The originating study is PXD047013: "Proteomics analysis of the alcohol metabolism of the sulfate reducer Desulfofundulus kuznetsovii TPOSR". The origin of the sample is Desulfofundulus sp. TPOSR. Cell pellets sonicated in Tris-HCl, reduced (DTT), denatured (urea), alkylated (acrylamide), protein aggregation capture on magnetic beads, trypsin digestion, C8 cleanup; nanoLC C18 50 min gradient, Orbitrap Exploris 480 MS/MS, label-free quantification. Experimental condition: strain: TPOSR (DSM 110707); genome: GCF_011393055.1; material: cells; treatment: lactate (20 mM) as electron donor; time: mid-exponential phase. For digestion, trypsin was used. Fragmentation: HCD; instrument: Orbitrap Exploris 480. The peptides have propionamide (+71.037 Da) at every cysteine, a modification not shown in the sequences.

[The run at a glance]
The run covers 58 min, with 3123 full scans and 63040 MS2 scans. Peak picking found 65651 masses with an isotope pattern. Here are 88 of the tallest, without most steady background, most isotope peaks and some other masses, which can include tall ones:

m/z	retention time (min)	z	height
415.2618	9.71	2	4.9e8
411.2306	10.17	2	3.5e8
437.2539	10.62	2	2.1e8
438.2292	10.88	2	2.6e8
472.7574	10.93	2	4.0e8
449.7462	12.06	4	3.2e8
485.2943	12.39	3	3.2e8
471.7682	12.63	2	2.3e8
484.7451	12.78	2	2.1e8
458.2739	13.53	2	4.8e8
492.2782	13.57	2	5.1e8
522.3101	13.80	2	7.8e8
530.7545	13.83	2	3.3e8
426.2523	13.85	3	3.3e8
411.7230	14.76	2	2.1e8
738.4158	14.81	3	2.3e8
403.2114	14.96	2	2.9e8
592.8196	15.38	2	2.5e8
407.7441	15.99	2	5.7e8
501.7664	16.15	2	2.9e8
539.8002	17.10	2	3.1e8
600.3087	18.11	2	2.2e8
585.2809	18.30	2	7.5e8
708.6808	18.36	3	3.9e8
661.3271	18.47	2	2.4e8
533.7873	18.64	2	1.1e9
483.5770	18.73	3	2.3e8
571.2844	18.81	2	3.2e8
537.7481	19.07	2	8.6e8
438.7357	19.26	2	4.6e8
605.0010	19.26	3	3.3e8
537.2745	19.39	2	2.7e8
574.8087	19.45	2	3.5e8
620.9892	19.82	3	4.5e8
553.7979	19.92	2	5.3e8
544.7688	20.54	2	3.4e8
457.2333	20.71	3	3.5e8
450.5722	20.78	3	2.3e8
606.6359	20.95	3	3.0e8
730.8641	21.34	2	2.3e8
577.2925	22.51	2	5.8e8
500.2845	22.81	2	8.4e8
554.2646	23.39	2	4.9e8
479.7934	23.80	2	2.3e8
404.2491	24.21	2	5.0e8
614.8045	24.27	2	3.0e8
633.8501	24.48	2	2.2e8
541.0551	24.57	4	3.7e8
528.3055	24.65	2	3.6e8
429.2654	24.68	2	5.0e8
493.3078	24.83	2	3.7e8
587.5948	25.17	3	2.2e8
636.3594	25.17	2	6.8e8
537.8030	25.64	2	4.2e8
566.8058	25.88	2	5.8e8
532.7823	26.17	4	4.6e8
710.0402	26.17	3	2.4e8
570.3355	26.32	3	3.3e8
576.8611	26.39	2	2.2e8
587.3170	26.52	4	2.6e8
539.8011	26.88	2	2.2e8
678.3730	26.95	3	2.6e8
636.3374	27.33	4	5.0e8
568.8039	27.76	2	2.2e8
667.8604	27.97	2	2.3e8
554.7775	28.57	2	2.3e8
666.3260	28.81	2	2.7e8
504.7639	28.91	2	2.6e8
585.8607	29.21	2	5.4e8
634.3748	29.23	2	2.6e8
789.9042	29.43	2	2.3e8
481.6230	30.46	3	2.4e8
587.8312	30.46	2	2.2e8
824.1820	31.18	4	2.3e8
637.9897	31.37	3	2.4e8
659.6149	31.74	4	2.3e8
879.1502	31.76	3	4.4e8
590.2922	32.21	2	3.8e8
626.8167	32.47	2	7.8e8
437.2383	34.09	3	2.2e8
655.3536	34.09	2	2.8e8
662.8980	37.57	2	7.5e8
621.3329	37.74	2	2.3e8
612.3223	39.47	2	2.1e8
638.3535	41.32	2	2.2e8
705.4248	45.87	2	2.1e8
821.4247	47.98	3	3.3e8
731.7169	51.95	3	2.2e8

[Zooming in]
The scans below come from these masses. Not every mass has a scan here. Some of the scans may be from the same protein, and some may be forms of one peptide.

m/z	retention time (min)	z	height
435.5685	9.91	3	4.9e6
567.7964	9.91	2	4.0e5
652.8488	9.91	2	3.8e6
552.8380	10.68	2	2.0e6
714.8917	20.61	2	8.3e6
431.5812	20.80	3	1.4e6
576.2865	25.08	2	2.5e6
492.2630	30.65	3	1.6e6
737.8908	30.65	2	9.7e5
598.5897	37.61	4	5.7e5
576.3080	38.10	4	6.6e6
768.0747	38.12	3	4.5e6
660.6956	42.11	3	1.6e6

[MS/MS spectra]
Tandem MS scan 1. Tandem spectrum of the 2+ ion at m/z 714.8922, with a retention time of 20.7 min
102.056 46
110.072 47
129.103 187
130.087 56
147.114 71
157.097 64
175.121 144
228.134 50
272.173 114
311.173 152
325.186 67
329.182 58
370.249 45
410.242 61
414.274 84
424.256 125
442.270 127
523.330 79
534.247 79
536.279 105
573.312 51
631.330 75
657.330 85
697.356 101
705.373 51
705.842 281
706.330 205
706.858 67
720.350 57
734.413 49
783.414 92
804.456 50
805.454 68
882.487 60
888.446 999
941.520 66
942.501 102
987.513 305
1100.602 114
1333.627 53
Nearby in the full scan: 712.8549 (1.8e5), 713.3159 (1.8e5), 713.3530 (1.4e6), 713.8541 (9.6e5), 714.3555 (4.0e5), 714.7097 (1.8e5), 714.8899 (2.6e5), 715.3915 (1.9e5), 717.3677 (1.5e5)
What it could be:
- VGATIVPASVGNSEK (99%)
Fragment annotation:
102.056 46 Imm-E
110.072 47 none
129.103 187 a2
130.087 56 y1-17
147.114 71 y1
157.097 64 b2
175.121 144 none
228.134 50 b3
272.173 114 none
311.173 152 b4-18
325.186 67 none
329.182 58 b4
370.249 45 none
410.242 61 none
414.274 84 a5
424.256 125 b5-18
442.270 127 b5
523.330 79 b6-18
534.247 79 y5
536.279 105 none
573.312 51 none
631.330 75 none
657.330 85 none
697.356 101 none
705.373 51 none
705.842 281 none
706.330 205 none
706.858 67 none
720.350 57 y7
734.413 49 none
783.414 92 none
804.456 50 none
805.454 68 none
882.487 60 none
888.446 999 y9
941.520 66 none
942.501 102 none
987.513 305 y10
1100.602 114 y11
1333.627 53 none

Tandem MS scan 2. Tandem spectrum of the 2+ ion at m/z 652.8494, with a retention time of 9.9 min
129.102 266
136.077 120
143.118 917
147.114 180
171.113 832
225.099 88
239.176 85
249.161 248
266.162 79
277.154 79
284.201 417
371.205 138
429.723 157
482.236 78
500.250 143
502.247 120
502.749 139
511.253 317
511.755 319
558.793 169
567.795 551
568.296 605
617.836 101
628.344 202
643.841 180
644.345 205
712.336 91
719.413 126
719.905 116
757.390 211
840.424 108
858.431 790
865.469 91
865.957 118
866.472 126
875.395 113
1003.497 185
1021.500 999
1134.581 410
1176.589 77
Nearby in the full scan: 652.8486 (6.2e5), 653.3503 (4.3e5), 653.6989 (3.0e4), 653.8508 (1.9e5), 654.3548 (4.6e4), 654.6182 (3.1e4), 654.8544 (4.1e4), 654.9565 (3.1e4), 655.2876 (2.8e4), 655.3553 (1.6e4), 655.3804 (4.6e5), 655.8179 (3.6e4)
What it could be:
- AVIYTEKESHK (99%)
Fragment annotation:
129.102 266 y1-18
136.077 120 Imm-Y
143.118 917 a2
147.114 180 y1
171.113 832 b2
225.099 88 internal-SH
239.176 85 none
249.161 248 internal-IY-28
266.162 79 y2-18
277.154 79 internal-IY
284.201 417 b3
371.205 138 y3
429.723 157 y7(2+)
482.236 78 y4-18
500.250 143 y4
502.247 120 y8-18(2+)
502.749 139 b9-17(2+)
511.253 317 y8(2+)
511.755 319 y8(2+) iso1
558.793 169 y9-18(2+)
567.795 551 y9(2+)
568.296 605 y9(2+) iso1
617.836 101 none
628.344 202 y5
643.841 180 prec-18(2+)
644.345 205 prec-17(2+)
712.336 91 none
719.413 126 none
719.905 116 none
757.390 211 y6
840.424 108 y7-18
858.431 790 y7
865.469 91 none
865.957 118 none
866.472 126 none
875.395 113 none
1003.497 185 b9-18
1021.500 999 none
1134.581 410 y9
1176.589 77 none

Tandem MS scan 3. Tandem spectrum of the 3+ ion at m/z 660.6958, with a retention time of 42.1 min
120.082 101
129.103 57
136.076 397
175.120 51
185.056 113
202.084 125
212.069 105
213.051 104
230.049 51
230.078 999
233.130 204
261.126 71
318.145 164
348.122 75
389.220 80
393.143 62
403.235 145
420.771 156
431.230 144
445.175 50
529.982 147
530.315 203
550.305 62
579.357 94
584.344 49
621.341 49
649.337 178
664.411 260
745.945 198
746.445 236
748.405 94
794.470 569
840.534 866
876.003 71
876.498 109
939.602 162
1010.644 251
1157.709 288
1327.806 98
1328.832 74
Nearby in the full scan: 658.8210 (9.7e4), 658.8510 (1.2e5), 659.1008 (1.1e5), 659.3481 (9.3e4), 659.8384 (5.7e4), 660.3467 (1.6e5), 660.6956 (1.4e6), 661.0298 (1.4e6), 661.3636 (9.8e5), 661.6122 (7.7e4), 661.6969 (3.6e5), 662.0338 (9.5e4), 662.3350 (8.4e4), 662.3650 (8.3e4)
What it could be:
- DNYPYGLFAVPLKEVVR (99%)
Fragment annotation:
120.082 101 Imm-F
129.103 57 none
136.076 397 Imm-Y
175.120 51 y1
185.056 113 none
202.084 125 a2
212.069 105 b2-18
213.051 104 b2-17
230.049 51 none
230.078 999 b2
233.130 204 internal-YP-28
261.126 71 internal-YP
318.145 164 internal-PYG
348.122 75 none
389.220 80 internal-GLFA
393.143 62 b3
403.235 145 none
420.771 156 y7(2+)
431.230 144 internal-PYGL
445.175 50 none
529.982 147 y14(3+)
530.315 203 y14(3+) iso1
550.305 62 none
579.357 94 y10(2+)
584.344 49 none
621.341 49 none
649.337 178 internal-PYGLFA
664.411 260 y12(2+)
745.945 198 y13(2+)
746.445 236 y13(2+) iso1
748.405 94 none
794.470 569 y14(2+)
840.534 866 y7
876.003 71 y15(2+)
876.498 109 y15(2+) iso1
939.602 162 y8
1010.644 251 y9
1157.709 288 y10
1327.806 98 y12
1328.832 74 none

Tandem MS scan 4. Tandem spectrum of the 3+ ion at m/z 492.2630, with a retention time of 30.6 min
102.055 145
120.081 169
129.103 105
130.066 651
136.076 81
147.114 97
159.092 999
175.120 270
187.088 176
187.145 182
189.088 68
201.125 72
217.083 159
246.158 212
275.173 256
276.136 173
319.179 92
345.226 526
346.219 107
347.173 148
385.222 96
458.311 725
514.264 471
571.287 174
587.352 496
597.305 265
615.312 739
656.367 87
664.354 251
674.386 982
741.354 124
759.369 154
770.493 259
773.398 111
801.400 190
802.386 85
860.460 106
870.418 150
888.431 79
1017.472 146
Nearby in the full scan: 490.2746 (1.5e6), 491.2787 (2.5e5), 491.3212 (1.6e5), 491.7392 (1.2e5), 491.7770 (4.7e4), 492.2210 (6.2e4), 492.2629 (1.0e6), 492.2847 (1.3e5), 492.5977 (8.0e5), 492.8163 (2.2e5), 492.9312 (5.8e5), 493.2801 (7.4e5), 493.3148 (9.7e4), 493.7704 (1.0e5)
What it could be:
- RDLETWSELVAR (99%)
Fragment annotation:
102.055 145 Imm-E
120.081 169 none
129.103 105 none
130.066 651 none
136.076 81 none
147.114 97 none
159.092 999 Imm-W
175.120 270 y1
187.088 176 none
187.145 182 none
189.088 68 internal-SE-28
201.125 72 none
217.083 159 internal-SE
246.158 212 y2
275.173 256 none
276.136 173 none
319.179 92 none
345.226 526 y3
346.219 107 none
347.173 148 none
385.222 96 b3
458.311 725 y4
514.264 471 b4
571.287 174 none
587.352 496 y5
597.305 265 b5-18
615.312 739 b5
656.367 87 none
664.354 251 none
674.386 982 y6
741.354 124 none
759.369 154 none
770.493 259 none
773.398 111 a6
801.400 190 b6
802.386 85 none
860.460 106 y7
870.418 150 b7-18
888.431 79 b7
1017.472 146 b8

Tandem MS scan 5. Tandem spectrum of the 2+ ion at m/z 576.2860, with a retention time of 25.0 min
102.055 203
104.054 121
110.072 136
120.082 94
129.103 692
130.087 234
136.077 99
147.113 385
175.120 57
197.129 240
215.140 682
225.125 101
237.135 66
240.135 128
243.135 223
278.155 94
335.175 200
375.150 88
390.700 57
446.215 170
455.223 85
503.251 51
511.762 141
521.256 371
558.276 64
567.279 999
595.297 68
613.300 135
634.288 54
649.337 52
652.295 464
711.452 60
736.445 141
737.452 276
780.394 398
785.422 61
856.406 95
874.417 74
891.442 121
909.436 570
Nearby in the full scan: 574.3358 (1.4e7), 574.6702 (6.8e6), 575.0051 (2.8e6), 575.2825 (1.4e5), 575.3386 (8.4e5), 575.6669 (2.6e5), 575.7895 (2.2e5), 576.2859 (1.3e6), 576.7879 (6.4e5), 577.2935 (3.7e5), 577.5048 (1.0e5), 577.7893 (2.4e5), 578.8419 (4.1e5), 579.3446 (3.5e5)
What it could be:
- ELEKMWGMK (99%)
Fragment annotation:
102.055 203 a1
104.054 121 Imm-M
110.072 136 none
120.082 94 none
129.103 692 y1-18
130.087 234 y1-17
136.077 99 none
147.113 385 y1
175.120 57 none
197.129 240 none
215.140 682 a2
225.125 101 b2-18
237.135 66 none
240.135 128 none
243.135 223 b2
278.155 94 y2
335.175 200 y3
375.150 88 internal-MWG
390.700 57 y6(2+)
446.215 170 y7-18(2+)
455.223 85 y7(2+)
503.251 51 y8-17(2+)
511.762 141 y8(2+)
521.256 371 y4
558.276 64 none
567.279 999 prec-18(2+)
595.297 68 none
613.300 135 b5-18
634.288 54 none
649.337 52 none
652.295 464 y5
711.452 60 none
736.445 141 none
737.452 276 none
780.394 398 y6
785.422 61 none
856.406 95 b7-18
874.417 74 b7
891.442 121 none
909.436 570 y7

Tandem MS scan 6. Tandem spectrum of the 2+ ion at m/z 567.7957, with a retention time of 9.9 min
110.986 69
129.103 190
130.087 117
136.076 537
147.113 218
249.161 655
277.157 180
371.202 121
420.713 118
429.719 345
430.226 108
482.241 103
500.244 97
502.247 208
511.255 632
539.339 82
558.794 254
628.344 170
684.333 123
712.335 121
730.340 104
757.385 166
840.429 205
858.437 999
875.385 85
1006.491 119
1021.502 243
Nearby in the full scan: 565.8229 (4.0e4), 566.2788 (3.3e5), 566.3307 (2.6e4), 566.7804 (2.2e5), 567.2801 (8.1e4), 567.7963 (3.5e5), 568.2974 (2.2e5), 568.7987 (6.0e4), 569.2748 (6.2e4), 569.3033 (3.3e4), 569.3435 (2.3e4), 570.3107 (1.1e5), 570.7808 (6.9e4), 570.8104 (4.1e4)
Relative to scan 2, the neutral mass is about 170.11 Da lighter. The two peak together, so the shorter may have broken off the longer in the ion source. Shared peaks include scan 2's y1, y3, y4, y5, y6, y7, y7(2+) and y8(2+).
What it could be:
- IYTEKESHK (99%)
Fragment annotation:
110.986 69 none
129.103 190 y1-18
130.087 117 y1-17
136.076 537 Imm-Y
147.113 218 y1
249.161 655 a2
277.157 180 b2
371.202 121 y3
420.713 118 y7-18(2+)
429.719 345 y7(2+)
430.226 108 none
482.241 103 y4-18
500.244 97 y4
502.247 208 y8-18(2+)
511.255 632 y8(2+)
539.339 82 none
558.794 254 prec-18(2+)
628.344 170 y5
684.333 123 none
712.335 121 none
730.340 104 none
757.385 166 y6
840.429 205 y7-18
858.437 999 y7
875.385 85 none
1006.491 119 none
1021.502 243 y8

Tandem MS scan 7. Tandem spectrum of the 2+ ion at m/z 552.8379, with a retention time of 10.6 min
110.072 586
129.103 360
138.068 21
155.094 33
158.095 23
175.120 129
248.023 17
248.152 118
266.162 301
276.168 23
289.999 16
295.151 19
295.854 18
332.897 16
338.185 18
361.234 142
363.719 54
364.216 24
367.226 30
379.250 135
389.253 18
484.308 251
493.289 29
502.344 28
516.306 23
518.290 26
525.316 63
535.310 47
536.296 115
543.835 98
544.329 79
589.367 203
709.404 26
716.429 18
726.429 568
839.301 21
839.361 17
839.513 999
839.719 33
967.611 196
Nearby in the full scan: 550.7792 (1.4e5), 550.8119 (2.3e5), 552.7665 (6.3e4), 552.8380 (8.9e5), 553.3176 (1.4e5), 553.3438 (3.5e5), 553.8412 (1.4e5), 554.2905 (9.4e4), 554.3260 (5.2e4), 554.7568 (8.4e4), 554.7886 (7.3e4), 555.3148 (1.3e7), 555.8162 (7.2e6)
What it could be:
- HKIHSIITR (99%)
Fragment annotation:
110.072 586 Imm-H
129.103 360 none
138.068 21 none
155.094 33 none
158.095 23 y1-17
175.120 129 y1
248.023 17 none
248.152 118 b2-18
266.162 301 b2
276.168 23 y2
289.999 16 none
295.151 19 none
295.854 18 none
332.897 16 none
338.185 18 internal-IHS
361.234 142 b3-18
363.719 54 y6(2+)
364.216 24 none
367.226 30 none
379.250 135 b3
389.253 18 y3
484.308 251 y8(2+)
493.289 29 none
502.344 28 y4
516.306 23 b4
518.290 26 none
525.316 63 none
535.310 47 none
536.296 115 none
543.835 98 prec-18(2+)
544.329 79 prec-17(2+)
589.367 203 y5
709.404 26 y6-17
716.429 18 b6
726.429 568 y6
839.301 21 none
839.361 17 none
839.513 999 y7
839.719 33 none
967.611 196 y8

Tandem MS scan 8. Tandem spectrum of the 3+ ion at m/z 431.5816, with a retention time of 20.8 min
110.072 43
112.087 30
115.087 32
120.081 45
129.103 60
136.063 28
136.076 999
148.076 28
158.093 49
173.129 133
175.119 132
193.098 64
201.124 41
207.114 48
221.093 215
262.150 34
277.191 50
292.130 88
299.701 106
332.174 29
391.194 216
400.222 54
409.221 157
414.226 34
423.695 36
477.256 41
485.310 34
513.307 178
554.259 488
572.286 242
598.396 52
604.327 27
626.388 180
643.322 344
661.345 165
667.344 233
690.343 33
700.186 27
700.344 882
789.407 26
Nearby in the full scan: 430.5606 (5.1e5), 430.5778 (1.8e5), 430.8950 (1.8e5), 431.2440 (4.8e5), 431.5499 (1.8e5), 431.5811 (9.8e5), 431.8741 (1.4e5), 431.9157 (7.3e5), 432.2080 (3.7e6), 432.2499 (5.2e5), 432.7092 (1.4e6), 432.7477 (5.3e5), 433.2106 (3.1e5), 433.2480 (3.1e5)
What it could be:
- VGKDIIIYSER (95%)
Fragment annotation:
110.072 43 none
112.087 30 Imm-R-17
115.087 32 none
120.081 45 none
129.103 60 a2
136.063 28 none
136.076 999 Imm-Y
148.076 28 none
158.093 49 y1-17
173.129 133 none
175.119 132 y1
193.098 64 none
201.124 41 none
207.114 48 none
221.093 215 none
262.150 34 none
277.191 50 none
292.130 88 none
299.701 106 none
332.174 29 none
391.194 216 y3
400.222 54 b4
409.221 157 none
414.226 34 none
423.695 36 none
477.256 41 none
485.310 34 a5
513.307 178 b5
554.259 488 y4
572.286 242 none
598.396 52 a6
604.327 27 none
626.388 180 b6
643.322 344 none
661.345 165 none
667.344 233 y5
690.343 33 none
700.186 27 none
700.344 882 none
789.407 26 none
Probably mixed in: YGAYFSR/2 at m/z 432.21, with 221.093: b2 | 262.150: y2 | 292.130: b3 | 409.221: y3 | 572.286: y4 | 643.322: y5 | 700.344: y6

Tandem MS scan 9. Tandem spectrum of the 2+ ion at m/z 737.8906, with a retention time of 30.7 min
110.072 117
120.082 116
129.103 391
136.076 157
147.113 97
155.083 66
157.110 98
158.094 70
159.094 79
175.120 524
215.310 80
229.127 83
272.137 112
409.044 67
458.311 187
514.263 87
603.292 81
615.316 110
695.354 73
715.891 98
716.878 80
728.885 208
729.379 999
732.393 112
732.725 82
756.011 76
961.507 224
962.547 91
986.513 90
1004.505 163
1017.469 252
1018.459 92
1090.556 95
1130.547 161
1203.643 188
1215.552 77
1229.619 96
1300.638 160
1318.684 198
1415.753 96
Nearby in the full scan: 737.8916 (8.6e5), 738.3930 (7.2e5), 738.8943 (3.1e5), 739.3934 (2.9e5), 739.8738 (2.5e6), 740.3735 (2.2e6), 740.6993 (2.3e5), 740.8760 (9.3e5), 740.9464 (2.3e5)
Same neutral mass as scan 4, in a different charge state and at about the same time. Recurring here: that scan's b4, b5, b8, y1 and y4.
What it could be:
- RDLETWSELVAR (99%)
Fragment annotation:
110.072 117 none
120.082 116 none
129.103 391 none
136.076 157 none
147.113 97 none
155.083 66 none
157.110 98 y1-18
158.094 70 y1-17
159.094 79 Imm-W
175.120 524 y1
215.310 80 none
229.127 83 y2-17
272.137 112 b2
409.044 67 none
458.311 187 y4
514.263 87 b4
603.292 81 none
615.316 110 b5
695.354 73 none
715.891 98 none
716.878 80 none
728.885 208 prec-18(2+)
729.379 999 prec-17(2+)
732.393 112 none
732.725 82 none
756.011 76 none
961.507 224 y8
962.547 91 none
986.513 90 none
1004.505 163 none
1017.469 252 b8
1018.459 92 none
1090.556 95 y9
1130.547 161 b9
1203.643 188 y10
1215.552 77 none
1229.619 96 b10
1300.638 160 none
1318.684 198 y11
1415.753 96 none

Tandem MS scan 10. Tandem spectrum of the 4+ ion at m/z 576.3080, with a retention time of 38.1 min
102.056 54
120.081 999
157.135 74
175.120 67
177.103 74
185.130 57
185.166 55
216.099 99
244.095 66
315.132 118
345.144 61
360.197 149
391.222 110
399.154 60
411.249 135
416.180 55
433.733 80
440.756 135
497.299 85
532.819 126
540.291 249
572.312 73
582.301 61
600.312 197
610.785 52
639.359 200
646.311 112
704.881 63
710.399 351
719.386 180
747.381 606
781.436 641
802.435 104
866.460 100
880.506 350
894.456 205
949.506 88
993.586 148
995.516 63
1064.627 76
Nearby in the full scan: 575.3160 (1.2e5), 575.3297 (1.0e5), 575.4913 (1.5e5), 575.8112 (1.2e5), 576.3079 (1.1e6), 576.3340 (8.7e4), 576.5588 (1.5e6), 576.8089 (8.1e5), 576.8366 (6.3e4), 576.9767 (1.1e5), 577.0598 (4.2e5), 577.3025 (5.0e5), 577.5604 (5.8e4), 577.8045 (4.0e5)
What it could be:
- AIRDGSFFTNEALVAAVEHVR (99%)
Fragment annotation:
102.056 54 Imm-E
120.081 999 Imm-F
157.135 74 a2
175.120 67 y1
177.103 74 none
185.130 57 b2
185.166 55 none
216.099 99 internal-TN
244.095 66 internal-NE
315.132 118 internal-NEA
345.144 61 internal-TNE
360.197 149 none
391.222 110 y7(2+)
399.154 60 none
411.249 135 y3
416.180 55 internal-TNEA
433.733 80 none
440.756 135 y8(2+)
497.299 85 y9(2+)
532.819 126 y10(2+)
540.291 249 y4
572.312 73 none
582.301 61 b6-18
600.312 197 b6
610.785 52 b11-18(2+)
639.359 200 y5
646.311 112 b12-18(2+)
704.881 63 y13(2+)
710.399 351 y6
719.386 180 a7
747.381 606 b7
781.436 641 y7
802.435 104 none
866.460 100 a8
880.506 350 y8
894.456 205 b8
949.506 88 none
993.586 148 y9
995.516 63 none
1064.627 76 y10

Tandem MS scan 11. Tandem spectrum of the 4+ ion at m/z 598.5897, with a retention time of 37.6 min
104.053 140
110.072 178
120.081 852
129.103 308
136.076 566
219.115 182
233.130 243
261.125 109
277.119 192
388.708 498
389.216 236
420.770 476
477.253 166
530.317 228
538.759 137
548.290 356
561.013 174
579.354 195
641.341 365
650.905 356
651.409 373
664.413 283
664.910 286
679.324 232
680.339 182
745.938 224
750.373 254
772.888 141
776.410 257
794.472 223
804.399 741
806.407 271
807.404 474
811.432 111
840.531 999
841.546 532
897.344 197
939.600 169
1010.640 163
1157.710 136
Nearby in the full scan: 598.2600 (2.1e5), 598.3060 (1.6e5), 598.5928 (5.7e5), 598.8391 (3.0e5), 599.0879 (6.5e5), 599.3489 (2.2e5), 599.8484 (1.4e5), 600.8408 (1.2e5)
Relative to scan 3, this peptide measures about 411.26 Da heavier. The peaks in common include that scan's y7(2+), y8, y9, y10, y10(2+), y12(2+), y13(2+) and y14(2+). Shifted by that mass: that scan's b2 to 641.341 (b6 here), b3 to 804.399 (b7 here).
What it could be:
- AALRDNYPYGLFAVPLKEVVR (90%)
Fragment annotation:
104.053 140 none
110.072 178 none
120.081 852 Imm-F
129.103 308 none
136.076 566 Imm-Y
219.115 182 internal-FA
233.130 243 internal-YP-28
261.125 109 internal-YP
277.119 192 none
388.708 498 none
389.216 236 none
420.770 476 y7(2+)
477.253 166 none
530.317 228 none
538.759 137 none
548.290 356 none
561.013 174 none
579.354 195 y10(2+)
641.341 365 b6
650.905 356 none
651.409 373 none
664.413 283 y12(2+)
664.910 286 y12(2+) iso1
679.324 232 none
680.339 182 none
745.938 224 y13(2+)
750.373 254 none
772.888 141 none
776.410 257 b14(2+)
794.472 223 y14(2+)
804.399 741 b7
806.407 271 none
807.404 474 none
811.432 111 none
840.531 999 y7
841.546 532 none
897.344 197 none
939.600 169 y8
1010.640 163 y9
1157.710 136 y10

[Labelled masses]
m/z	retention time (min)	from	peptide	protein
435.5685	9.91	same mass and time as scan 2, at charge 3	AVIYTEKESHK	era
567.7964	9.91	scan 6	IYTEKESHK	era
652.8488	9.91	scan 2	AVIYTEKESHK	era
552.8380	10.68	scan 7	HKIHSIITR	era
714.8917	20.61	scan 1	VGATIVPASVGNSEK	Phenylacetate-coenzyme A ligase (A0A1M6KAR2)
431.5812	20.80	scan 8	VGKDIIIYSER	N-methylhydantoinase A/oxoprolinase/acetone carboxylase, beta subunit (A0A1M6BMS4)
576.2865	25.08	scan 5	ELEKMWGMK	Phenylacetate-coenzyme A ligase (A0A1M6KAR2)
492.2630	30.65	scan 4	RDLETWSELVAR	Phenylacetate-coenzyme A ligase (A0A1M6KAR2)
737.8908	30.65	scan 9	RDLETWSELVAR	Phenylacetate-coenzyme A ligase (A0A1M6KAR2)
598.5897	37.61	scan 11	AALRDNYPYGLFAVPLKEVVR	Phenylacetate-coenzyme A ligase (A0A1M6KAR2)
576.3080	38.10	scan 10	AIRDGSFFTNEALVAAVEHVR	gpmI
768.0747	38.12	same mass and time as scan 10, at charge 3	AIRDGSFFTNEALVAAVEHVR	gpmI
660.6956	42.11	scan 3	DNYPYGLFAVPLKEVVR	Phenylacetate-coenzyme A ligase (A0A1M6KAR2)

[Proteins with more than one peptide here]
- Scans 1, 3, 4, 5, 9 and 11: 5 peptides of Phenylacetate-coenzyme A ligase (SAMN02745219_02829, A0A1M6KAR2, Desulfofundulus thermosubterraneus). These scans cover residues 66-86, 105-116, 151-165 and 221-229 of its 434 residues.
- Scans 2, 6 and 7: 3 peptides of GTPase Era (era, A0A1M6A856, Desulfofundulus thermosubterraneus). These scans cover residues 45-53 and 232-242 of its 300 residues.